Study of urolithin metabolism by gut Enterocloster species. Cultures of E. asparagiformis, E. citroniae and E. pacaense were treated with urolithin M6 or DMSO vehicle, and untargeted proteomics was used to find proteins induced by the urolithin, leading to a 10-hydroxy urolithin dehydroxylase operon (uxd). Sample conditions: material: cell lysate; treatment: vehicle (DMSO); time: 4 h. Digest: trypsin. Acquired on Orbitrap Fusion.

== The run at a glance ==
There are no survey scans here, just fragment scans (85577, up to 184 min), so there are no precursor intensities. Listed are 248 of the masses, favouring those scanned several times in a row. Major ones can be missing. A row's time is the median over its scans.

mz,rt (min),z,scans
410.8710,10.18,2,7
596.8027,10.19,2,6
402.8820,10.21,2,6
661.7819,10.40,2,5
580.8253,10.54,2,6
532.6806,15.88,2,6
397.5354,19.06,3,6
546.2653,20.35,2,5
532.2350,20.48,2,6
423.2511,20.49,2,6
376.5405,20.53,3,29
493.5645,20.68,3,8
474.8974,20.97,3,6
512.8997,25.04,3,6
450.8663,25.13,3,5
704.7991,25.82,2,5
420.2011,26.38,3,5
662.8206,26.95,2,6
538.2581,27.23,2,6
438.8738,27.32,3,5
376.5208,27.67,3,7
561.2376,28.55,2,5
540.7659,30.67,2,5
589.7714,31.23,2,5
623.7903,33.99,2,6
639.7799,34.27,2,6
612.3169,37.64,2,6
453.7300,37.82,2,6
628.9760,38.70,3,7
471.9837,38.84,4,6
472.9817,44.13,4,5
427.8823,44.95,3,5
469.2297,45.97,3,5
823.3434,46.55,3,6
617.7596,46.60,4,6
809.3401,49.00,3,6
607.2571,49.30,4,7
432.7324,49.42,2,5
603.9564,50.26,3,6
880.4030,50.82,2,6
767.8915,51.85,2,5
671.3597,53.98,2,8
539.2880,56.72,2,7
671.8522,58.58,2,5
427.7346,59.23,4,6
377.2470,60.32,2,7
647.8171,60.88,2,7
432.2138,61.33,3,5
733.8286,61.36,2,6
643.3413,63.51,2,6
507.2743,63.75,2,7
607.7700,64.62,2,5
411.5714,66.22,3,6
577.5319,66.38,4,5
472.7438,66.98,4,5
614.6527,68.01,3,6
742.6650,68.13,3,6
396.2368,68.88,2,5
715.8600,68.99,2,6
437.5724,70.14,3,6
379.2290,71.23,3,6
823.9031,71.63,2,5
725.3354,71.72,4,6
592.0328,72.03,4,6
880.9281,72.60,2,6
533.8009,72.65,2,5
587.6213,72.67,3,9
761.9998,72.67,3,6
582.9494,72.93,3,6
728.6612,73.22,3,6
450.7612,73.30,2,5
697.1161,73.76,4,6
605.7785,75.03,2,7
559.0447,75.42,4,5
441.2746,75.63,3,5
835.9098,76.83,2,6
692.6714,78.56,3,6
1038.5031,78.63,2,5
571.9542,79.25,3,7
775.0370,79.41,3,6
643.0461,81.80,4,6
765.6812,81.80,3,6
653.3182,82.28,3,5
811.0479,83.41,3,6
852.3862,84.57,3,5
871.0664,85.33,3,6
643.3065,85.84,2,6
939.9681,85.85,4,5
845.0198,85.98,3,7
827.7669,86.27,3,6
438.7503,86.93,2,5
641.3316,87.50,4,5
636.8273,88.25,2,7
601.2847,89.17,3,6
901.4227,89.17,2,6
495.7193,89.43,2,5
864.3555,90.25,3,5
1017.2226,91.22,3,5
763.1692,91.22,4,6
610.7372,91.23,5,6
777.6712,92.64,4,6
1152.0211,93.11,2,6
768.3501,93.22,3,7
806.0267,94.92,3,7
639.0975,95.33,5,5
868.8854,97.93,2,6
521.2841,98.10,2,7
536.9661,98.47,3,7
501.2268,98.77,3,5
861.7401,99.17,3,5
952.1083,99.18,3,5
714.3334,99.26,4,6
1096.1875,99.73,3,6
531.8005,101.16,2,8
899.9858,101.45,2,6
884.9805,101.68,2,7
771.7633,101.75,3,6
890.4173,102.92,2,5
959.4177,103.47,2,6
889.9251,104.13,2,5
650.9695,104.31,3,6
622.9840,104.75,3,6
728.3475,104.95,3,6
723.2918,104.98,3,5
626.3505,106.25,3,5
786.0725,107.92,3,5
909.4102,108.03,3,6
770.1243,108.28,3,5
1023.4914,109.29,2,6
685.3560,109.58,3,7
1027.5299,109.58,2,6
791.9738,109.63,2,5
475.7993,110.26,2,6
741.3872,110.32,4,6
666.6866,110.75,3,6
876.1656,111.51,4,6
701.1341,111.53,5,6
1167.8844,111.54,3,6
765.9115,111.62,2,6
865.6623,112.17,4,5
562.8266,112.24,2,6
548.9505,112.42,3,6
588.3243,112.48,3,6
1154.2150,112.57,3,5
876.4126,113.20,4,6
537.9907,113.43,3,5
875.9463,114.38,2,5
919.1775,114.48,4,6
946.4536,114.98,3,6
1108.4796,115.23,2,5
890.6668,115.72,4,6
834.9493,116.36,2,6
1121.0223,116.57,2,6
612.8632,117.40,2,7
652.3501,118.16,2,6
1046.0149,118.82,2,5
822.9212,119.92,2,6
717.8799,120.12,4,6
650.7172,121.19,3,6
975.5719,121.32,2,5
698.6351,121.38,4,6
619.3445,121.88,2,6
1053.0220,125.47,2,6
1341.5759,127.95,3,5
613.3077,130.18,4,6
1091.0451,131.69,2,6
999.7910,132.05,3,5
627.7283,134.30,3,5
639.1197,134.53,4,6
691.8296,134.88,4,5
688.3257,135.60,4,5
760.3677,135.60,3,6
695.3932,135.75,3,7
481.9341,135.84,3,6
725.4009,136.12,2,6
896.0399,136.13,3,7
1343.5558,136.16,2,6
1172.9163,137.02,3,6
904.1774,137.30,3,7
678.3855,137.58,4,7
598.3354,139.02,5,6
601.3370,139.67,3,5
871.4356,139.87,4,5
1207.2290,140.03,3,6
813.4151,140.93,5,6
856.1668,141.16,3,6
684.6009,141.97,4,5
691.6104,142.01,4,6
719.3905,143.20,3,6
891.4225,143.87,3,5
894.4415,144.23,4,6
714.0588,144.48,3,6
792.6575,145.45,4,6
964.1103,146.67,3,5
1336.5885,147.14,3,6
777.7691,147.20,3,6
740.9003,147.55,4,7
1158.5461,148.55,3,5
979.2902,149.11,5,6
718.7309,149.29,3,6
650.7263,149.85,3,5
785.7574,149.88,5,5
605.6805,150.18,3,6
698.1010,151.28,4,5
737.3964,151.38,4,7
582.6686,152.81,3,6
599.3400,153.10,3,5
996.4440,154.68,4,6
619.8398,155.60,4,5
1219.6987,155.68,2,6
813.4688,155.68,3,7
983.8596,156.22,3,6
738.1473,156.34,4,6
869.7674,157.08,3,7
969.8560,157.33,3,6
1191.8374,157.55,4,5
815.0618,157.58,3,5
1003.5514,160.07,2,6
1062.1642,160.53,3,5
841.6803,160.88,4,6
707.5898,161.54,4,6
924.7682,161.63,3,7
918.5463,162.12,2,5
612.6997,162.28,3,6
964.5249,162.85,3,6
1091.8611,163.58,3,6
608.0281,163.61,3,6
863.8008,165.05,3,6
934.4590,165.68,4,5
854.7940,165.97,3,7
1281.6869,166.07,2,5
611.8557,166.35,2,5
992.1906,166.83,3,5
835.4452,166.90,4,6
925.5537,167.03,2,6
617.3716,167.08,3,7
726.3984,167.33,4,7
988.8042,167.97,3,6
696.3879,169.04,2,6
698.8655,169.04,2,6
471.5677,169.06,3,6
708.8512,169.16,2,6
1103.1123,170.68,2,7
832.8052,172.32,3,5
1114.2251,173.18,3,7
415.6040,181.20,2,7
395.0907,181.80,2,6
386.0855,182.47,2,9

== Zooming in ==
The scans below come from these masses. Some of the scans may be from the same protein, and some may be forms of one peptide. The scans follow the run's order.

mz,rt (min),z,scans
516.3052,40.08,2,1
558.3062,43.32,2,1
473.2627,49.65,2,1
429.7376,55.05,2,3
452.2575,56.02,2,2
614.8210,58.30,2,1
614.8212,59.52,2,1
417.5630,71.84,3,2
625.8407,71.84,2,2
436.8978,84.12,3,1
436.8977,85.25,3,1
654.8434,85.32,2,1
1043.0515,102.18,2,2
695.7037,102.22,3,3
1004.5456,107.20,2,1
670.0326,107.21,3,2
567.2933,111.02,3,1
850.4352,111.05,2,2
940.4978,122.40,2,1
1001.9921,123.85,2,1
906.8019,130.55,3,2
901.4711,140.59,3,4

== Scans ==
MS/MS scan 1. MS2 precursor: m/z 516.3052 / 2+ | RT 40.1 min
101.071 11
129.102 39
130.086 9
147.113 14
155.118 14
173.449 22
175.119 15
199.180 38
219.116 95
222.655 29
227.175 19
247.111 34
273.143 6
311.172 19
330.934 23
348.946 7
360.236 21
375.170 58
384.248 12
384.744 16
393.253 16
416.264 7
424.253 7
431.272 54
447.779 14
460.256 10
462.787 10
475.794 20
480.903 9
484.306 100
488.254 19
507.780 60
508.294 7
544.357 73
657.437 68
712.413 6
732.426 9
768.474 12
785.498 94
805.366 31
Peak annotations: 484.306 [parent-CH4SO++] | 219.116 [a2+] | 785.498 [y7+] | 544.357 [y5+] | 657.437 [y6+] | 375.170 [b3+] | 431.272 [y4+] | 129.102 [y1-H2O+] | 199.180 [int II-CO] | 247.111 [b2+] | 360.236 [y3+] | 227.175 [int II] | 488.254 [b4+] | 311.172 [b3-CH4SO+] | 393.253 [y7++] | 147.113 [y1+] | 768.474 [y7-NH3+] | 101.071 [Q immonium] | 460.256 [a4+] | 130.086 [y1-NH3+] | 424.253 [b4-CH4SO+]
Likeliest peptide: M[+15.9949]VQIIAGRK
Probability: 99%

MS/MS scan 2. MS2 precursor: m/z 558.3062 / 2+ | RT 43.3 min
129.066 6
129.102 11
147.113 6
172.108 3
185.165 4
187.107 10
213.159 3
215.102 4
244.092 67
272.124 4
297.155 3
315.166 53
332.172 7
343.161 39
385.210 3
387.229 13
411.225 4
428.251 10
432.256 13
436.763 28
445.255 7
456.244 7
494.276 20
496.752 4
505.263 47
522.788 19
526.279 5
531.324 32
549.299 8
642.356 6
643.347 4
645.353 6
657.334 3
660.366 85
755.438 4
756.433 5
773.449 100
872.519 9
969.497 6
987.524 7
Peak annotations: 773.449 [y6+] | 660.366 [y5+] | 244.092 [b3+] | 315.166 [a4+] | 343.161 [b4+] | 531.324 [y4+] | 436.763 [y7++] | 494.276 [y8++] | 522.788 [y9++] | 387.229 [y6++] | 432.256 [y3+] | 129.102 [y1-H2O+] | 428.251 [y7-NH3++] | 187.107 [int DV-CO] | 872.519 [y7+] | 549.299 [parent-H2O++] | 456.244 [b5+] | 129.066 [b2+] | 642.356 [y5-H2O+] | 147.113 [y1+] | 969.497 [b9+] | 185.165 [int VI-CO] | 272.124 [int GDV] | 215.102 [int DV] | 755.438 [y6-H2O+] | 213.159 [int VI] | 385.210 [int GDVI]
Likeliest peptide: AGDVIEVREK
Probability: 99%

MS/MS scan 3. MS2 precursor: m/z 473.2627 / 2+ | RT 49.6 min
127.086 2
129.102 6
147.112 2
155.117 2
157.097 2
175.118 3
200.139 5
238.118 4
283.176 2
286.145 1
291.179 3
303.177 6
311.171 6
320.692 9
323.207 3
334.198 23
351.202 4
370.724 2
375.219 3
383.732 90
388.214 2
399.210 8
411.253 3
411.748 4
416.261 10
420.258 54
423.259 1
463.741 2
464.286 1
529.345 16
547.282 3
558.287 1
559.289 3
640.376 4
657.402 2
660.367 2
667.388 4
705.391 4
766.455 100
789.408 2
Peak annotations: 529.345 [y5+] | 416.261 [y4+] | 320.692 [y6-NH3++] | 303.177 [y3+] | 640.376 [y6-NH3+] | 175.118 [y1+] | 657.402 [y6+]
Likeliest peptide: [+42.0106]-M[+15.9949]VQIIAGR
Probability: 90%

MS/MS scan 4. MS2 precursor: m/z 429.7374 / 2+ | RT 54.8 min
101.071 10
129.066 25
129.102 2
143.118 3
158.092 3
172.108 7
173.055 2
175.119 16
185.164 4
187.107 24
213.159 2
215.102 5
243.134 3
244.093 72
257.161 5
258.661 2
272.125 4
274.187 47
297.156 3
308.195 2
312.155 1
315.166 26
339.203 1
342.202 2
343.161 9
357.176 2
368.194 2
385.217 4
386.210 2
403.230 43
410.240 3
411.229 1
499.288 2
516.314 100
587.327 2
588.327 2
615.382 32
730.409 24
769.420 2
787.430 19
Compared with scan 2, the neutral mass is about 257.14 Da lighter. Recurring here: that scan's b2+, b3+ and b4+. Shifted by that mass, divided by the ion's charge: that scan's y3+ to 175.119 (y1+ here), y4+ to 274.187 (y2+ here), y5+ to 403.230 (y3+ here), y6+ to 516.314 (y4+ here), y6++ to 258.661 (y4++ here).
Peak annotations: 516.314 [y4+] | 244.093 [b3+] | 274.187 [y2+] | 403.230 [y3+] | 615.382 [y5+] | 315.166 [a4+] | 129.066 [b2+] | 730.409 [y6+] | 187.107 [int DV-CO] | 787.430 [y7+] | 175.119 [y1+] | 101.071 [a2+] | 343.161 [b4+] | 257.161 [y2-NH3+] | 215.102 [int DV] | 385.217 [y3-H2O+] | 272.125 [int GDV] | 185.164 [int VI-CO] | 243.134 [int IE] | 158.092 [y1-NH3+] | 499.288 [y4-NH3+] | 213.159 [int VI] | 258.661 [y4++] | 308.195 [y5++] | 342.202 [int VIE] | 173.055 [int GD] | 769.420 [y7-H2O+]
Likeliest peptide: AGDVIEVR
Probability: 99%

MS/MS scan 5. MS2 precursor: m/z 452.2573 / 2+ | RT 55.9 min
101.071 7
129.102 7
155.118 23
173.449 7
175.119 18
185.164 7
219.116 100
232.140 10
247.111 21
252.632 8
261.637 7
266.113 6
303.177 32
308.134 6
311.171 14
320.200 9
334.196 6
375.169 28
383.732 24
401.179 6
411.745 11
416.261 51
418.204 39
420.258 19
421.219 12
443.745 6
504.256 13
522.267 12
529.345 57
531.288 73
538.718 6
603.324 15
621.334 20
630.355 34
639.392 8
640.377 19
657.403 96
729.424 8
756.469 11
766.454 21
Against scan 3, the neutral mass is about 42.01 Da lighter. The peaks in common include scan 3's y1+, y3+, y4+, y5+ and y6+.
Peak annotations: 219.116 [a2+] | 657.403 [y6+] | 529.345 [y5+] | 416.261 [y4+] | 303.177 [y3+] | 375.169 [b3+] | 247.111 [b2+] | 640.377 [y6-NH3+] | 420.258 [parent-CH4SO++] | 175.119 [y1+] | 311.171 [b3-CH4SO+] | 756.469 [y7+] | 232.140 [y2+] | 101.071 [Q immonium] | 443.745 [parent-NH3++]
Likeliest peptide: M[+15.9949]VQIIAGR
Probability: 99%

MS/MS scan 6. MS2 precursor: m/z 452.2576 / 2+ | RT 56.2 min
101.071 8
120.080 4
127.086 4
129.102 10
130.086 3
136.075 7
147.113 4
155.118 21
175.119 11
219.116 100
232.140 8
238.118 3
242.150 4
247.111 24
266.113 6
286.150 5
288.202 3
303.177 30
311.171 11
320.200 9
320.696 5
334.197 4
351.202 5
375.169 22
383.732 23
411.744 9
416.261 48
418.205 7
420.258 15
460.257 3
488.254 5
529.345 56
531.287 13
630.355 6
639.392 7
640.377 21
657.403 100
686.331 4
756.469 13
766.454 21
The same precursor as scan 5 and at about the same time. Recurring here: scan 5's b3+, y1+, y2+, y3+, y4+, y5+, y6+ and y7+.
Peak annotations: 219.116 [a2+] | 657.403 [y6+] | 529.345 [y5+] | 416.261 [y4+] | 303.177 [y3+] | 247.111 [b2+] | 375.169 [b3+] | 640.377 [y6-NH3+] | 420.258 [parent-CH4SO++] | 756.469 [y7+] | 175.119 [y1+] | 311.171 [b3-CH4SO+] | 232.140 [y2+] | 101.071 [Q immonium] | 488.254 [b4+] | 286.150 [y3-NH3+] | 242.150 [int QI] | 460.257 [a4+]
Likeliest peptide: M[+15.9949]VQIIAGR
Probability: 99%

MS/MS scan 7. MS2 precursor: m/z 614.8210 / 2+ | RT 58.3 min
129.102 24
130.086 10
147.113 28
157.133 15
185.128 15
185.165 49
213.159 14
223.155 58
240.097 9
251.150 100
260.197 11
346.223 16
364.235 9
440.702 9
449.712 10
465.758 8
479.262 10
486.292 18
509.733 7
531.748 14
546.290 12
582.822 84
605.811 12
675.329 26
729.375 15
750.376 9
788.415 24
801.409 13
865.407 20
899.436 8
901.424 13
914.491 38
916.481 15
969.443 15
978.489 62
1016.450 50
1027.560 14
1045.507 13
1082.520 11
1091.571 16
Peak annotations: 251.150 [b2+] | 582.822 [parent-CH4SO++] | 978.489 [y9+] | 223.155 [a2+] | 914.491 [y9-CH4SO+] | 147.113 [y1+] | 129.102 [y1-H2O+] | 865.407 [y8+] | 1091.571 [y10+] | 346.223 [b3-H2O+] | 185.128 [int AI] | 969.443 [b9+] | 157.133 [int AI-CO] | 801.409 [y8-CH4SO+] | 605.811 [parent-H2O++] | 546.290 [y10++] | 260.197 [y2+] | 1082.520 [b10+] | 449.712 [b8++] | 130.086 [y1-NH3+] | 479.262 [b4+] | 364.235 [b3+] | 440.702 [b8-H2O++] | 750.376 [y7+]
Likeliest peptide: HLLDM[+15.9949]ANSAIK
Probability: 99%

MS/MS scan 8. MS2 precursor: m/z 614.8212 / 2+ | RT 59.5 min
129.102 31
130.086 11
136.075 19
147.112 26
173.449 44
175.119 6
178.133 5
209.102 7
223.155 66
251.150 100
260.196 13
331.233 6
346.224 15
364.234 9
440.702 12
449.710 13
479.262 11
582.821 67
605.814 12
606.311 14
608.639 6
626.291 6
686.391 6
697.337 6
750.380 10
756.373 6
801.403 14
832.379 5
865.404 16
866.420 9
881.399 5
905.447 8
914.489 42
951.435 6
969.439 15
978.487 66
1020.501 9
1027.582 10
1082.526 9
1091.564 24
Same precursor as scan 7. Shared peaks include scan 7's b9+, b10+, y1+, y2+, y7+, y8+, y9+ and y10+.
Peak annotations: 251.150 [b2+] | 582.821 [parent-CH4SO++] | 978.487 [y9+] | 223.155 [a2+] | 914.489 [y9-CH4SO+] | 129.102 [y1-H2O+] | 147.112 [y1+] | 1091.564 [y10+] | 865.404 [y8+] | 969.439 [b9+] | 346.224 [b3-H2O+] | 606.311 [parent-NH3++] | 449.710 [b8++] | 260.196 [y2+] | 605.814 [parent-H2O++] | 440.702 [b8-H2O++] | 130.086 [y1-NH3+] | 479.262 [b4+] | 1027.582 [y10-CH4SO+] | 750.380 [y7+] | 364.234 [b3+] | 1082.526 [b10+] | 905.447 [b9-CH4SO+] | 697.337 [b6+] | 626.291 [b5+] | 331.233 [y3+] | 951.435 [b9-H2O+]
Likeliest peptide: HLLDM[+15.9949]ANSAIK
Probability: 99%

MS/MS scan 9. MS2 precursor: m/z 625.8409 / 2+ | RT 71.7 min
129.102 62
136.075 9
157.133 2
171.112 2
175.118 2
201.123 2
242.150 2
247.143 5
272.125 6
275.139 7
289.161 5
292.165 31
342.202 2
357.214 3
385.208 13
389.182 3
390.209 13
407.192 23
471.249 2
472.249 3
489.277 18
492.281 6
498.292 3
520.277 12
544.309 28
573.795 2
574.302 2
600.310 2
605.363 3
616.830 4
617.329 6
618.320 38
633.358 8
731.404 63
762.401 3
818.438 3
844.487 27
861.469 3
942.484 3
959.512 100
Peak annotations: 959.512 [y9+] | 731.404 [y7+] | 618.320 [y6+] | 292.165 [b2+] | 544.309 [y10++] | 844.487 [y8+] | 407.192 [b3+] | 489.277 [y5+] | 390.209 [y4+] | 520.277 [b4+] | 136.075 [Y immonium] | 633.358 [b5+] | 275.139 [b2-NH3+] | 617.329 [parent-NH3++] | 492.281 [a4+] | 289.161 [y3+] | 616.830 [parent-H2O++] | 389.182 [b3-H2O+] | 942.484 [y9-NH3+] | 357.214 [int KDI] | 762.401 [b6+] | 472.249 [y5-NH3+] | 861.469 [b7+] | 605.363 [a5+] | 342.202 [int DIL] | 600.310 [y6-H2O+] | 201.123 [int VT] | 175.118 [y1+]
Likeliest peptide: YKDILEVTGGR
Probability: 99%

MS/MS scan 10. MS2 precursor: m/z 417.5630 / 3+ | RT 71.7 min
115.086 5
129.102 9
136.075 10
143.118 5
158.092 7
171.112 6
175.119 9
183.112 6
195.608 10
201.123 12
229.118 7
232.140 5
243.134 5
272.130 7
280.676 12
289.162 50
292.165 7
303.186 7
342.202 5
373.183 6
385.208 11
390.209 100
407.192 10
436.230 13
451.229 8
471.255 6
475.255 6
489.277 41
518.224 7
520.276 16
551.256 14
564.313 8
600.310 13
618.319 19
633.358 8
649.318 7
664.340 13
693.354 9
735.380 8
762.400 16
The same neutral mass as scan 9, in a different charge state and at about the same time. Shared peaks include that scan's b4+, b5+, b6+, y1+, y3+, y4+, y5+ and y6+.
Peak annotations: 390.209 [y4+] | 289.162 [y3+] | 489.277 [y5+] | 618.319 [y6+] | 762.400 [b6+] | 520.276 [b4+] | 600.310 [y6-H2O+] | 201.123 [int VT] | 407.192 [b3+] | 136.075 [Y immonium] | 195.608 [y4++] | 175.119 [y1+] | 633.358 [b5+] | 158.092 [y1-NH3+] | 292.165 [b2+] | 229.118 [int DI] | 471.255 [y9-H2O++] | 373.183 [y4-NH3+] | 183.112 [int VT-H2O] | 342.202 [int DIL] | 232.140 [y2+] | 243.134 [int LE]
Likeliest peptide: YKDILEVTGGR
Probability: 99%

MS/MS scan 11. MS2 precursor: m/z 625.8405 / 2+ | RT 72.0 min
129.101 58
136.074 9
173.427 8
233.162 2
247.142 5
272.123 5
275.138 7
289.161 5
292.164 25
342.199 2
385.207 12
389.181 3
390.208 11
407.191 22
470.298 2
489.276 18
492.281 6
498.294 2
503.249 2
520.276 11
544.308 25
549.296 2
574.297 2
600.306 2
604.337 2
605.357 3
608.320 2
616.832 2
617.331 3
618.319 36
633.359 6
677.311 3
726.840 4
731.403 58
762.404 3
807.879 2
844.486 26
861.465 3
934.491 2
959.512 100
Same neutral mass as scan 10, at another charge and at about the same time. Shared peaks include that scan's b3+, b4+, b5+, b6+, y3+, y4+, y5+ and y6+.
Peak annotations: 959.512 [y9+] | 731.403 [y7+] | 618.319 [y6+] | 844.486 [y8+] | 292.164 [b2+] | 544.308 [y10++] | 407.191 [b3+] | 489.276 [y5+] | 390.208 [y4+] | 520.276 [b4+] | 136.074 [Y immonium] | 275.138 [b2-NH3+] | 633.359 [b5+] | 492.281 [a4+] | 289.161 [y3+] | 389.181 [b3-H2O+] | 762.404 [b6+] | 617.331 [parent-NH3++] | 861.465 [b7+] | 616.832 [parent-H2O++] | 470.298 [int KDIL] | 503.249 [b4-NH3+] | 600.306 [y6-H2O+] | 342.199 [int DIL]
Likeliest peptide: YKDILEVTGGR
Probability: 99%

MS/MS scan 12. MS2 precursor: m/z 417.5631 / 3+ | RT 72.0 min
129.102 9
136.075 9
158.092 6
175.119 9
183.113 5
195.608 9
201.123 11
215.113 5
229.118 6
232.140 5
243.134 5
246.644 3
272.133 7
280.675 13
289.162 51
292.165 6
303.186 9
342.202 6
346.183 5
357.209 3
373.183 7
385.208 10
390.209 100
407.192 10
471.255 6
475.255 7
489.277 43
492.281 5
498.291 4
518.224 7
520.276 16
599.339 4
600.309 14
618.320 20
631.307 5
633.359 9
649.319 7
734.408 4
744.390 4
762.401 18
Same neutral mass as scan 9, in a different charge state and at about the same time. The peaks in common include that scan's b4+, b5+, b6+, y1+, y3+, y4+, y5+ and y6+.
Peak annotations: 390.209 [y4+] | 289.162 [y3+] | 489.277 [y5+] | 618.320 [y6+] | 762.401 [b6+] | 520.276 [b4+] | 600.309 [y6-H2O+] | 201.123 [int VT] | 407.192 [b3+] | 136.075 [Y immonium] | 175.119 [y1+] | 633.359 [b5+] | 195.608 [y4++] | 272.133 [y3-NH3+] | 373.183 [y4-NH3+] | 471.255 [y9-H2O++] | 229.118 [int DI] | 292.165 [b2+] | 342.202 [int DIL] | 158.092 [y1-NH3+] | 243.134 [int LE] | 232.140 [y2+] | 492.281 [a4+] | 215.113 [y2-NH3+] | 183.113 [int VT-H2O] | 744.390 [b6-H2O+] | 734.408 [a6+]
Likeliest peptide: YKDILEVTGGR
Probability: 99%

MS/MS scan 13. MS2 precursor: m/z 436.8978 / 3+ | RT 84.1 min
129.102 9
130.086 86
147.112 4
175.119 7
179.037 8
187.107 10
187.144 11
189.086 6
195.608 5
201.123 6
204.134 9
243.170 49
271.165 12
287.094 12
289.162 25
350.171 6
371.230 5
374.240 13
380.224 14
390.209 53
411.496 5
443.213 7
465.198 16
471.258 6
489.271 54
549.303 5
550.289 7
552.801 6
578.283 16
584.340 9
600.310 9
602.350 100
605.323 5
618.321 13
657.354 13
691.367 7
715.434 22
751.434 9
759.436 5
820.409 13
Relative to scan 12, the neutral mass is about 58.00 Da heavier. The peaks in common include scan 12's y1+, y3+, y4+, y4++ and y6+. Shifted by that mass: that scan's b2+ to 350.171, b3+ to 465.198, b4+ to 578.283, b5+ to 691.367, b6+ to 820.409.
Peak annotations: 390.209 [y4+] | 289.162 [y3+] | 578.283 [b4+] | 465.198 [b3+] | 618.321 [y6+] | 820.409 [b6+] | 600.310 [y6-H2O+] | 691.367 [b5+] | 175.119 [y1+] | 550.289 [a4+] | 350.171 [b2+] | 195.608 [y4++]
Likeliest peptide: YK[+58.0055]DILEVTGGR
Probability: 75%

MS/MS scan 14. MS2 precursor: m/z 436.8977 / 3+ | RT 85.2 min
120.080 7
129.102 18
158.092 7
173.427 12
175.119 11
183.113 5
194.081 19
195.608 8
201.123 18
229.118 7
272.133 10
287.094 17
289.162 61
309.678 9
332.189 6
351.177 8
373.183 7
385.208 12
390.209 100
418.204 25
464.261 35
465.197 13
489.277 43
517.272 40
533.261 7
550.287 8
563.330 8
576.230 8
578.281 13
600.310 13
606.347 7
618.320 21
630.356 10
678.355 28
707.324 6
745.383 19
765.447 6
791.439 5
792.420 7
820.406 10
Compared with scan 12, this peptide measures about 58.00 Da heavier. The peaks in common include scan 12's y1+, y3+, y4+, y4++, y5+ and y6+. Moved by the same mass: scan 12's b3+ to 465.197, b4+ to 578.281, b6+ to 820.406.
Peak annotations: 390.209 [y4+] | 289.162 [y3+] | 489.277 [y5+] | 618.320 [y6+] | 201.123 [int VT] | 465.197 [b3+] | 600.310 [y6-H2O+] | 578.281 [b4+] | 175.119 [y1+] | 820.406 [b6+] | 272.133 [y3-NH3+] | 550.287 [a4+] | 195.608 [y4++] | 373.183 [y4-NH3+] | 229.118 [int DI] | 158.092 [y1-NH3+] | 183.113 [int VT-H2O]
Likeliest peptide: YK[+58.0055]DILEVTGGR
Probability: 70%

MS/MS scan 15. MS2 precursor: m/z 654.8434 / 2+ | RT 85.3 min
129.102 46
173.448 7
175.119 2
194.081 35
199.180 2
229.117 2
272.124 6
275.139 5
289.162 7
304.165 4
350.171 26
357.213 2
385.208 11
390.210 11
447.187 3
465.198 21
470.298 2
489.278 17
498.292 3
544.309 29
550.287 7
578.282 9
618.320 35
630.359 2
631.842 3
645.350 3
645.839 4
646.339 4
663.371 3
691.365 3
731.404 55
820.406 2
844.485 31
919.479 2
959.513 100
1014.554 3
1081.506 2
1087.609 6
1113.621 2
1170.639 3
Peak annotations: -
Likeliest peptide: no peptide assigned

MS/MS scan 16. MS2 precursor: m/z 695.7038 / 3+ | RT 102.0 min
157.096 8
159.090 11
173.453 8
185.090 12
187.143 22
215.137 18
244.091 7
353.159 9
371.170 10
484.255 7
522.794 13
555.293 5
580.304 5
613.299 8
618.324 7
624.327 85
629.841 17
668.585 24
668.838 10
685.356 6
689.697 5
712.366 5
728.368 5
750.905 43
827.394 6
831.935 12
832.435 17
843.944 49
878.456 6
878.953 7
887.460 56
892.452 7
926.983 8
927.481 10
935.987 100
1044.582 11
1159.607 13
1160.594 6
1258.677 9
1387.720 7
Peak annotations: 935.987 [y16++] | 624.327 [y16+++] | 887.460 [y15++] | 843.944 [y14++] | 750.905 [y13++] | 187.143 [a2+] | 215.137 [b2+] | 629.841 [y11++] | 1159.607 [y10+] | 522.794 [y9++] | 185.090 [int PS] | 159.090 [W immonium] | 1044.582 [y9+] | 371.170 [int PSW] | 927.481 [y16-NH3++] | 353.159 [int PSW-H2O] | 1258.677 [y11+] | 157.096 [int PS-CO] | 613.299 [int PSWLE] | 926.983 [y16-H2O++] | 1387.720 [y12+] | 878.953 [y15-NH3++] | 484.255 [int PSWL] | 244.091 [int DQ] | 685.356 [y12-H2O++] | 878.456 [y15-H2O++] | 689.697 [parent-H2O+++] | 712.366 [int PSWLEV] | 580.304 [y10++]
Likeliest peptide: LTPSWLEVDQENLRGTVK
Probability: 90%

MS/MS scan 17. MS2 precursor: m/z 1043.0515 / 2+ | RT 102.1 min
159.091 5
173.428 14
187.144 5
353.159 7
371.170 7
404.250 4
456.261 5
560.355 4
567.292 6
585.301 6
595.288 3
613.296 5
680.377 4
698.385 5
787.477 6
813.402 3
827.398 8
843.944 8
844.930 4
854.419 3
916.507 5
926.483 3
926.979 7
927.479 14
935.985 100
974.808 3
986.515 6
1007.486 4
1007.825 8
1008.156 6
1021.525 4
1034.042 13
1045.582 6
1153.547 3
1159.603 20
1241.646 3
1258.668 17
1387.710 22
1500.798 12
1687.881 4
The same neutral mass as scan 16, in a different charge state and at about the same time. Recurring here: that scan's y10+, y11+, y12+, y14++ and y16++.
Peak annotations: 935.985 [y16++] | 1387.710 [y12+] | 1159.603 [y10+] | 1258.668 [y11+] | 927.479 [y16-NH3++] | 1034.042 [parent-H2O++] | 1500.798 [y13+] | 843.944 [y14++] | 353.159 [int PSW-H2O] | 371.170 [int PSW] | 926.979 [y16-H2O++] | 567.292 [b5-H2O+] | 787.477 [y7+] | 986.515 [y17++] | 585.301 [b5+] | 613.296 [int PSWLE] | 159.091 [W immonium] | 916.507 [y8+] | 698.385 [b6+] | 187.144 [a2+] | 404.250 [y4+] | 680.377 [b6-H2O+] | 560.355 [y5+] | 926.483 [b8+] | 1241.646 [y11-NH3+]
Likeliest peptide: LTPSWLEVDQENLRGTVK
Probability: 99%

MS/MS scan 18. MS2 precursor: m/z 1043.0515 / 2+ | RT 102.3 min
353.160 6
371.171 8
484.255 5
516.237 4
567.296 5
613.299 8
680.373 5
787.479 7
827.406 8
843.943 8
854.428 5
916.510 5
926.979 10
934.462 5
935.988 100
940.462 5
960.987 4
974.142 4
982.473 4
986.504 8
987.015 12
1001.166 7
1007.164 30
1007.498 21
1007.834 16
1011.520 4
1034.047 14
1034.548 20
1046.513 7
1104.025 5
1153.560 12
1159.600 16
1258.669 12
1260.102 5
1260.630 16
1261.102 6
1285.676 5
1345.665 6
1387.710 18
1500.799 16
Same precursor as scan 17 and at about the same time. Recurring here: that scan's y8+, y10+, y11+, y12+, y13+, y14++, y16++ and y17++.
Peak annotations: 935.988 [y16++] | 1034.548 [parent-NH3++] | 1387.710 [y12+] | 1159.600 [y10+] | 1500.799 [y13+] | 1034.047 [parent-H2O++] | 1258.669 [y11+] | 926.979 [y16-H2O++] | 843.943 [y14++] | 371.171 [int PSW] | 613.299 [int PSWLE] | 986.504 [y17++] | 787.479 [y7+] | 353.160 [int PSW-H2O] | 484.255 [int PSWL] | 680.373 [b6-H2O+] | 567.296 [b5-H2O+] | 916.510 [y8+] | 960.987 [b17-H2O++]
Likeliest peptide: LTPSWLEVDQENLRGTVK
Probability: 99%

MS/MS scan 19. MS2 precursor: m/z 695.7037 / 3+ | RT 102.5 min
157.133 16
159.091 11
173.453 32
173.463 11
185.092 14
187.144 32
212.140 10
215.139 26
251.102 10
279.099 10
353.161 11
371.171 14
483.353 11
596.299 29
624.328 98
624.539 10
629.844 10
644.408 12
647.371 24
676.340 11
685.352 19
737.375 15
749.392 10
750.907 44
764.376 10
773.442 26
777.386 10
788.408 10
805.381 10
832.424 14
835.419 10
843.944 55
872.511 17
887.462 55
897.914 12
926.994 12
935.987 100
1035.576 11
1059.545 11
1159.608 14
Same precursor as scan 16. The peaks in common include scan 16's b2+, y10+, y11++, y13++, y14++, y15++, y16++ and y16+++.
Peak annotations: 935.987 [y16++] | 624.328 [y16+++] | 843.944 [y14++] | 887.462 [y15++] | 750.907 [y13++] | 187.144 [a2+] | 215.139 [b2+] | 685.352 [y12-H2O++] | 185.092 [int PS] | 832.424 [b14-H2O++] | 371.171 [int PSW] | 1159.608 [y10+] | 353.161 [int PSW-H2O] | 159.091 [W immonium] | 629.844 [y11++]
Likeliest peptide: LTPSWLEVDQENLRGTVK
Probability: 90%

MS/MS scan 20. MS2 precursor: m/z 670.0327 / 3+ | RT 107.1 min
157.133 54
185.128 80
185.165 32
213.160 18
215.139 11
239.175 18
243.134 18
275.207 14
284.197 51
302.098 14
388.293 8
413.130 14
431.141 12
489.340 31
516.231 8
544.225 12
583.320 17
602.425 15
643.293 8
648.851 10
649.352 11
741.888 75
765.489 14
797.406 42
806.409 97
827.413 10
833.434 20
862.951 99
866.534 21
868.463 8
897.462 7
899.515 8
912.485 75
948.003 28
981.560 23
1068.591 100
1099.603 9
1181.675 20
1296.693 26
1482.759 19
Peak annotations: 1068.591 [y9+] | 862.951 [y15++] | 806.409 [y14++] | 185.128 [b2+] | 741.888 [y13++] | 912.485 [y16++] | 157.133 [a2+] | 284.197 [b3+] | 797.406 [y14-H2O++] | 185.165 [int VL-CO] | 489.340 [y4+] | 948.003 [y17++] | 1296.693 [y11+] | 981.560 [y8+] | 866.534 [y7+] | 1181.675 [y10+] | 1482.759 [y13+] | 213.160 [int VL] | 243.134 [int LE] | 602.425 [y5+] | 765.489 [y6+] | 275.207 [y2+] | 302.098 [int GED] | 431.141 [int EGED] | 215.139 [int IT] | 649.352 [y11++ iso1] | 648.851 [y11++] | 827.413 [b8+] | 388.293 [y3+]
Likeliest peptide: LAVLEGEDISDTYITLKK
Probability: 99%

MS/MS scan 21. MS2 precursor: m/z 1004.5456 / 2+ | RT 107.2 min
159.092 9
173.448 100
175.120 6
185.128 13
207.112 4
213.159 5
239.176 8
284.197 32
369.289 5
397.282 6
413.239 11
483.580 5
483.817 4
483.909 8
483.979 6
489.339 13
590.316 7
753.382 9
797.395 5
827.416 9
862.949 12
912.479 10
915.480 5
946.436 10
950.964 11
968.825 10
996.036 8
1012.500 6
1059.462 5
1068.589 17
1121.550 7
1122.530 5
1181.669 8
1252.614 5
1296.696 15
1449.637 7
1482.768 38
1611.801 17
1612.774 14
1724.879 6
Same neutral mass as scan 20, in a different charge state and at about the same time. Shared peaks include that scan's b8+, y4+, y9+, y10+, y11+, y13+, y15++ and y16++.
Peak annotations: 1482.768 [y13+] | 284.197 [b3+] | 1611.801 [y14+] | 1068.589 [y9+] | 1296.696 [y11+] | 489.339 [y4+] | 185.128 [b2+] | 862.949 [y15++] | 413.239 [int AVLE] | 912.479 [y16++] | 827.416 [b8+] | 996.036 [parent-NH3++] | 1181.669 [y10+] | 1724.879 [y15+] | 397.282 [b4+] | 797.395 [y14-H2O++] | 213.159 [int VL]
Likeliest peptide: LAVLEGEDISDTYITLKK
Probability: 90%

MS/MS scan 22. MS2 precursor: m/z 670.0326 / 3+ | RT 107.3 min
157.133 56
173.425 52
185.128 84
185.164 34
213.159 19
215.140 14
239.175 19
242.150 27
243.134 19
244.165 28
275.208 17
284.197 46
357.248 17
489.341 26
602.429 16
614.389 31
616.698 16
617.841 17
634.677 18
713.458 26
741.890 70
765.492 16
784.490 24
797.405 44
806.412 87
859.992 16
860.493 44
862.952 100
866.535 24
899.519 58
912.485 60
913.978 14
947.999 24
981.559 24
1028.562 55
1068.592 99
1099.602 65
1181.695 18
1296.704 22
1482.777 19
The same precursor as scan 20 and at about the same time. The peaks in common include that scan's y10+, y11+, y13+, y13++, y14++, y15++, y16++ and y17++.
Peak annotations: 862.952 [y15++] | 1068.592 [y9+] | 806.412 [y14++] | 185.128 [b2+] | 741.890 [y13++] | 912.485 [y16++] | 157.133 [a2+] | 284.197 [b3+] | 797.405 [y14-H2O++] | 185.164 [int VL-CO] | 489.341 [y4+] | 981.559 [y8+] | 866.535 [y7+] | 947.999 [y17++] | 1296.704 [y11+] | 213.159 [int VL] | 243.134 [int LE] | 1482.777 [y13+] | 1181.695 [y10+] | 275.208 [y2+] | 602.429 [y5+] | 765.492 [y6+] | 215.140 [int IT]
Likeliest peptide: LAVLEGEDISDTYITLKK
Probability: 99%

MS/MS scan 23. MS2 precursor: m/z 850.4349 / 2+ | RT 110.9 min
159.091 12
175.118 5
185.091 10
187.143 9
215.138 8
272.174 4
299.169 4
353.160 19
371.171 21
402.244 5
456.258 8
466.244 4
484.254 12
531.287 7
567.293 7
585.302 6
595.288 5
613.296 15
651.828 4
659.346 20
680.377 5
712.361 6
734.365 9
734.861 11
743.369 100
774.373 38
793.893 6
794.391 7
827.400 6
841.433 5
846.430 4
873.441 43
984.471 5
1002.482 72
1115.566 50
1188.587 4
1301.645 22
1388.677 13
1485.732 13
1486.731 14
Relative to scan 17, the neutral mass is about 385.23 Da lighter. Recurring here: scan 17's b5+. Moved by the same mass: that scan's y5+ to 175.118 (y1+ here), y7+ to 402.244 (y3+ here), y10+ to 774.373 (y6+ here), y11+ to 873.441 (y7+ here), y12+ to 1002.482 (y8+ here).
Peak annotations: 743.369 [y12++] | 1002.482 [y8+] | 1115.566 [y9+] | 873.441 [y7+] | 774.373 [y6+] | 1301.645 [y10+] | 371.171 [int PSW] | 659.346 [y5+] | 353.160 [int PSW-H2O] | 613.296 [int PSWLE] | 1486.731 [y12+ iso1] | 1485.732 [y12+] | 1388.677 [y11+] | 159.091 [W immonium] | 484.254 [int PSWL] | 734.861 [y12-NH3++] | 185.091 [int PS] | 187.143 [a2+] | 734.365 [y12-H2O++] | 215.138 [b2+] | 567.293 [b5-H2O+] | 794.391 [y13++ iso1] | 531.287 [y4+] | 712.361 [int PSWLEV] | 793.893 [y13++] | 585.302 [b5+] | 402.244 [y3+] | 680.377 [b6-H2O+] | 984.471 [y8-H2O+] | 175.118 [y1+] | 841.433 [parent-H2O++]
Likeliest peptide: LTPSWLEVDQENLR
Probability: 99%

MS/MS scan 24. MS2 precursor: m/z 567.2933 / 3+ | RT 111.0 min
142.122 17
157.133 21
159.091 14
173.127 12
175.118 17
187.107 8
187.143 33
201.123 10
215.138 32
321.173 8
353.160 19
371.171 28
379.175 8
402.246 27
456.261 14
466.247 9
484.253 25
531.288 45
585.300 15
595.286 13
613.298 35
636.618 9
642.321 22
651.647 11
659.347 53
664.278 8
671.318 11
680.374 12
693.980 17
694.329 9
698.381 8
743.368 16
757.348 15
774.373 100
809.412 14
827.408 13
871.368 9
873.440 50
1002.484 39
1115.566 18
The same neutral mass as scan 23, at another charge and at about the same time. Recurring here: that scan's y3+, y4+, y5+, y6+, y7+, y8+, y9+ and y12++.
Peak annotations: 774.373 [y6+] | 659.347 [y5+] | 873.440 [y7+] | 531.288 [y4+] | 1002.484 [y8+] | 613.298 [int PSWLE] | 187.143 [a2+] | 215.138 [b2+] | 371.171 [int PSW] | 402.246 [y3+] | 484.253 [int PSWL] | 642.321 [y5-NH3+] | 353.160 [int PSW-H2O] | 1115.566 [y9+] | 175.118 [y1+] | 743.368 [y12++] | 585.300 [b5+] | 757.348 [y6-NH3+] | 809.412 [b7-H2O+] | 159.091 [W immonium] | 680.374 [b6-H2O+] | 698.381 [b6+] | 321.173 [y5-H2O++] | 379.175 [y6-NH3++]
Likeliest peptide: LTPSWLEVDQENLR
Probability: 99%

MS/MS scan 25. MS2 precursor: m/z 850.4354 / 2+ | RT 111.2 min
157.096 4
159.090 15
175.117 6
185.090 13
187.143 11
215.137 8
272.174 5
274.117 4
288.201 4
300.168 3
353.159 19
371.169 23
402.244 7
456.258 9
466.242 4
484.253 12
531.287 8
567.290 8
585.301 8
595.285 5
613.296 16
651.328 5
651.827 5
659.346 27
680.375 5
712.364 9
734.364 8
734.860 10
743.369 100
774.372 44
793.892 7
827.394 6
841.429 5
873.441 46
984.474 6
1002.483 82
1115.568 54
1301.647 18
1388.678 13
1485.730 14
Same precursor as scan 23 and at about the same time. The peaks in common include scan 23's y7+, y8+, y9+, y10+, y11+, y12+, y12++ and y13++.
Peak annotations: 743.369 [y12++] | 1002.483 [y8+] | 1115.568 [y9+] | 873.441 [y7+] | 774.372 [y6+] | 659.346 [y5+] | 371.169 [int PSW] | 353.159 [int PSW-H2O] | 1301.647 [y10+] | 613.296 [int PSWLE] | 159.090 [W immonium] | 1485.730 [y12+] | 1388.678 [y11+] | 185.090 [int PS] | 484.253 [int PSWL] | 187.143 [a2+] | 734.860 [y12-NH3++] | 712.364 [int PSWLEV] | 734.364 [y12-H2O++] | 567.290 [b5-H2O+] | 531.287 [y4+] | 215.137 [b2+] | 585.301 [b5+] | 793.892 [y13++] | 402.244 [y3+] | 175.117 [y1+] | 984.474 [y8-H2O+] | 651.827 [y10++ iso1] | 841.429 [parent-H2O++] | 651.328 [y10++] | 272.174 [int WL-CO] | 680.375 [b6-H2O+] | 157.096 [int PS-CO] | 274.117 [int SW] | 288.201 [y2+] | 300.168 [int WL]
Likeliest peptide: LTPSWLEVDQENLR
Probability: 99%

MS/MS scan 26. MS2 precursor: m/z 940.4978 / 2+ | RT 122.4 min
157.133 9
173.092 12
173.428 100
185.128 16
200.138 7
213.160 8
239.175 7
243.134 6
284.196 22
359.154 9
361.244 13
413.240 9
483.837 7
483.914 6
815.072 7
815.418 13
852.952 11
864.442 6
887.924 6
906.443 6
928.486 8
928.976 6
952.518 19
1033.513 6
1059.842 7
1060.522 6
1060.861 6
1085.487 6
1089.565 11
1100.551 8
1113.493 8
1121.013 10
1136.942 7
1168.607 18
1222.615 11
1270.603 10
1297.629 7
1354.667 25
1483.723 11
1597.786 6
Against scan 22, this peptide measures about 128.09 Da lighter. The peaks in common include that scan's b2+ and b3+. Shifted by that mass: scan 22's y4+ to 361.244 (y3+ here), y11+ to 1168.607 (y10+ here), y13+ to 1354.667 (y12+ here).
Peak annotations: 1354.667 [y12+] | 284.196 [b3+] | 1168.607 [y10+] | 185.128 [b2+] | 361.244 [y3+] | 1483.723 [y13+] | 157.133 [a2+] | 413.240 [int AVLE]
Likeliest peptide: LAVLEGEDISDTYITLK
Probability: 90%

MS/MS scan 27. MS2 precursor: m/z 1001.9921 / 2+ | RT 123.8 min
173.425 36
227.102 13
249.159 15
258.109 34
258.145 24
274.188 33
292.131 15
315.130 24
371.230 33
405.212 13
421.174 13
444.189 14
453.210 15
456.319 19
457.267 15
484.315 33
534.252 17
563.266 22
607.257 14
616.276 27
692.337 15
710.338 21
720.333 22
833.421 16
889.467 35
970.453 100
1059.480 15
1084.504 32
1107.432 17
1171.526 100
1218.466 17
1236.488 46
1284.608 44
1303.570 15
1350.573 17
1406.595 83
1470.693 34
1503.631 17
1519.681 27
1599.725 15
Peak annotations: 1406.595 [y12+] | 1236.488 [y10+] | 484.315 [b5+] | 274.188 [y2+] | 371.230 [b4+] | 1519.681 [y13+] | 258.145 [int LSG] | 456.319 [a5+]
Likeliest peptide: LLSGLLGLEDDEEETDVR
Probability: 90%
Likely also present: IYQEWLSNPYFDEATK [z=2] - 405.212 [b3+] | 563.266 [y5+] | 710.338 [y6+] | 720.333 [b5+] | 833.421 [b6+] | 970.453 [y8+] | 1084.504 [y9+] | 1171.526 [y10+] | 1284.608 [y11+] | 1470.693 [y12+]

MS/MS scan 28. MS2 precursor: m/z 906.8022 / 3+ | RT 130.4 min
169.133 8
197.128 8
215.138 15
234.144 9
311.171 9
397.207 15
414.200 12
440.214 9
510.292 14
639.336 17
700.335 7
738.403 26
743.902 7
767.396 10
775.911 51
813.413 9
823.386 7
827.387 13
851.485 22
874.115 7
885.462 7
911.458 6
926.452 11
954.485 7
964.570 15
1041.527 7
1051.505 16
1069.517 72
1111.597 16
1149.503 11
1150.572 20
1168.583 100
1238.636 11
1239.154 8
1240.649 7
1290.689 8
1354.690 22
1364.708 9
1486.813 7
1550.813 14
Peak annotations: 1168.583 [b10+] | 1069.517 [b9+] | 775.911 [y13++] | 738.403 [y6+] | 851.485 [y7+] | 1354.690 [y11+] | 1150.572 [b10-H2O+] | 639.336 [y5+] | 1051.505 [b9-H2O+] | 1111.597 [y9+] | 397.207 [y3+] | 964.570 [y8+] | 215.138 [a2+] | 510.292 [y4+] | 1550.813 [y13+] | 1238.636 [y21++] | 767.396 [y13-NH3++] | 1364.708 [b12+] | 311.171 [int PVN] | 440.214 [int PVNE] | 234.144 [y2+] | 197.128 [int VP] | 169.133 [int VP-CO] | 1290.689 [y11-CH4SO+] | 823.386 [b7-H2O+] | 1486.813 [y13-CH4SO+] | 1041.527 [a9+] | 954.485 [b8+] | 700.335 [int PVNEM[+15.9949]L] | 1240.649 [y10+]
Likeliest peptide: ELPTRDEIDVPVNEM[+15.9949]LIVELYSK
Probability: 99%

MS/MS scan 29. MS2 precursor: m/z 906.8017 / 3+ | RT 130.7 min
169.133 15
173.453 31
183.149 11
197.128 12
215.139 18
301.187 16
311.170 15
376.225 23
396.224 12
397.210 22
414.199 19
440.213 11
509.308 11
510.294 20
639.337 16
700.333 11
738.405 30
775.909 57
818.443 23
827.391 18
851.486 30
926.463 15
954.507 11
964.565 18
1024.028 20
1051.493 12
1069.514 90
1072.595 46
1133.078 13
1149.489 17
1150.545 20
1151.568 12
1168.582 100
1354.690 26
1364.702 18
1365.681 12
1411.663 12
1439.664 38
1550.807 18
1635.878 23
Same precursor as scan 28 and at about the same time. Recurring here: that scan's y4+, y5+, y6+, y7+, y8+, y11+, y13+ and y13++.
Peak annotations: 1168.582 [b10+] | 1069.514 [b9+] | 775.909 [y13++] | 851.486 [y7+] | 738.405 [y6+] | 1354.690 [y11+] | 397.210 [y3+] | 510.294 [y4+] | 964.565 [y8+] | 1364.702 [b12+] | 215.139 [a2+] | 1550.807 [y13+] | 639.337 [y5+] | 311.170 [y5-H2O++] | 169.133 [int VP-CO] | 1151.568 [b10-NH3+] | 197.128 [int VP] | 1051.493 [b9-H2O+] | 440.213 [int PVNE] | 700.333 [int PVNEM[+15.9949]L]
Likeliest peptide: ELPTRDEIDVPVNEM[+15.9949]LIVELYSK
Probability: 90%

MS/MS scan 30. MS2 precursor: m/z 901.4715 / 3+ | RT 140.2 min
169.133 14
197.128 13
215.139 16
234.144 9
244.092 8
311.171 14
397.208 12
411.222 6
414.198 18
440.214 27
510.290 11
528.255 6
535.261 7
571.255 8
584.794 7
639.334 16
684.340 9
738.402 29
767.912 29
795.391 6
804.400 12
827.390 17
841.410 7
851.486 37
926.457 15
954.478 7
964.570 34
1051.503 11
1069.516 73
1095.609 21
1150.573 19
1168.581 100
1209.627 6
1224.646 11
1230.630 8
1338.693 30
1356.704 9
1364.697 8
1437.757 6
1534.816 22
Against scan 29, the neutral mass is about 15.99 Da lighter. Recurring here: scan 29's b10+, b12+, y3+, y4+, y5+, y6+, y7+ and y8+. Moved by the same mass, divided by the ion's charge: scan 29's y11+ to 1338.693, y13+ to 1534.816, y13++ to 767.912.
Peak annotations: 1168.581 [b10+] | 1069.516 [b9+] | 851.486 [y7+] | 964.570 [y8+] | 1338.693 [y11+] | 767.912 [y13++] | 738.402 [y6+] | 440.214 [int PVNE] | 1534.816 [y13+] | 1095.609 [y9+] | 1150.573 [b10-H2O+] | 639.334 [y5+] | 215.139 [a2+] | 926.457 [b16++] | 311.171 [int PVN] | 169.133 [int VP-CO] | 197.128 [int VP] | 397.208 [y3+] | 804.400 [b14++] | 510.290 [y4+] | 1051.503 [b9-H2O+] | 1224.646 [y10+] | 684.340 [int PVNEML] | 234.144 [y2+] | 244.092 [int NE] | 571.255 [int PVNEM] | 1230.630 [y21++] | 1364.697 [b12+] | 535.261 [b9++] | 954.478 [b8+] | 584.794 [b10++] | 841.410 [b7+] | 411.222 [int DVPV] | 795.391 [b14-H2O++] | 1437.757 [y12+]
Likeliest peptide: ELPTRDEIDVPVNEMLIVELYSK
Probability: 99%

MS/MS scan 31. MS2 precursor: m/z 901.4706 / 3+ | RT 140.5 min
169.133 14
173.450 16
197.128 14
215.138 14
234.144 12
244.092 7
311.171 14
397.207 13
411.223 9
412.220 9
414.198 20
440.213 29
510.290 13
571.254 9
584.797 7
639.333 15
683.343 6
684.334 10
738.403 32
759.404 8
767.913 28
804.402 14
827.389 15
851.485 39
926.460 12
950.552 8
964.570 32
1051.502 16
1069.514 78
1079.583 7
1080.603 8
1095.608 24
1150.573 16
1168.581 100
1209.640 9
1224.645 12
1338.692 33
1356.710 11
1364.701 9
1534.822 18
Same precursor as scan 30 and at about the same time. Recurring here: scan 30's y6+, y7+, y8+, y9+, y10+, y11+, y13+ and y13++.
Peak annotations: 1168.581 [b10+] | 1069.514 [b9+] | 851.485 [y7+] | 1338.692 [y11+] | 738.403 [y6+] | 964.570 [y8+] | 440.213 [int PVNE] | 767.913 [y13++] | 1095.608 [y9+] | 1534.822 [y13+] | 1150.573 [b10-H2O+] | 1051.502 [b9-H2O+] | 639.333 [y5+] | 804.402 [b14++] | 311.171 [int PVN] | 197.128 [int VP] | 215.138 [a2+] | 169.133 [int VP-CO] | 397.207 [y3+] | 510.290 [y4+] | 1224.645 [y10+] | 926.460 [b16++] | 234.144 [y2+] | 684.334 [int PVNEML] | 1364.701 [b12+] | 571.254 [int PVNEM] | 411.223 [int DVPV] | 759.404 [y13-NH3++] | 584.797 [b10++] | 244.092 [int NE]
Likeliest peptide: ELPTRDEIDVPVNEMLIVELYSK
Probability: 99%

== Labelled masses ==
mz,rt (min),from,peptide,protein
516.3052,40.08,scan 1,M[+15.9949]VQIIAGRK,Twitching motility protein PilT (C0D9X6)
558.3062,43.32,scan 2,AGDVIEVREK,rpsD
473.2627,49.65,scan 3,[+42.0106]-M[+15.9949]VQIIAGR,Twitching motility protein PilT (C0D9X6)
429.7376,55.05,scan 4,AGDVIEVR,rpsD
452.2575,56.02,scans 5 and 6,M[+15.9949]VQIIAGR,Twitching motility protein PilT (C0D9X6)
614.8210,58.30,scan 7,HLLDM[+15.9949]ANSAIK,Twitching motility protein PilT (C0D9X6)
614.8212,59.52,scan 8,HLLDM[+15.9949]ANSAIK,Twitching motility protein PilT (C0D9X6)
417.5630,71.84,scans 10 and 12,YKDILEVTGGR,rpsD
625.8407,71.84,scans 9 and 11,YKDILEVTGGR,rpsD
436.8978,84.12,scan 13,YK[+58.0055]DILEVTGGR (uncertain),"rpsD, if the peptide is right"
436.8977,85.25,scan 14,YK[+58.0055]DILEVTGGR (uncertain),"rpsD, if the peptide is right"
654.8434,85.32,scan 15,unknown,-
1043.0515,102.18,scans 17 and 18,LTPSWLEVDQENLRGTVK,rpsD
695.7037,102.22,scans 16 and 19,LTPSWLEVDQENLRGTVK,rpsD
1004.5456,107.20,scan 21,LAVLEGEDISDTYITLKK,Twitching motility protein PilT (C0D9X6)
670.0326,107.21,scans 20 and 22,LAVLEGEDISDTYITLKK,Twitching motility protein PilT (C0D9X6)
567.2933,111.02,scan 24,LTPSWLEVDQENLR,rpsD
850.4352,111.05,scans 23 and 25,LTPSWLEVDQENLR,rpsD
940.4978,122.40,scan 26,LAVLEGEDISDTYITLK,Twitching motility protein PilT (C0D9X6)
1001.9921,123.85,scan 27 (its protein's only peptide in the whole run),LLSGLLGLEDDEEETDVR,Excinuclease ABC subunit B (A0A3E2VF53) (rests on one peptide)
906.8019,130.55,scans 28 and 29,ELPTRDEIDVPVNEM[+15.9949]LIVELYSK,rpsD
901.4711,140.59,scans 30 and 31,ELPTRDEIDVPVNEMLIVELYSK,rpsD

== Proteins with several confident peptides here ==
- Scans 1, 3, 5, 6, 7, 8, 20, 21, 22 and 26: 5 peptides of Twitching motility protein PilT (CLOSTASPAR_06076, C0D9X6, [Clostridium] asparagiforme). These scans cover residues 1-9, 16-26 and 90-107 of its 139 residues.
- Scans 2, 4, 9, 10, 11, 12, 16, 17, 18, 19, 23, 24, 25, 28, 29, 30 and 31: 6 peptides of Small ribosomal subunit protein uS4 (rpsD, A0A3E2V8H2, Enterocloster citroniae). These scans cover residues 130-139 and 146-197 of its 197 residues. Scans 13 and 14 may belong here too.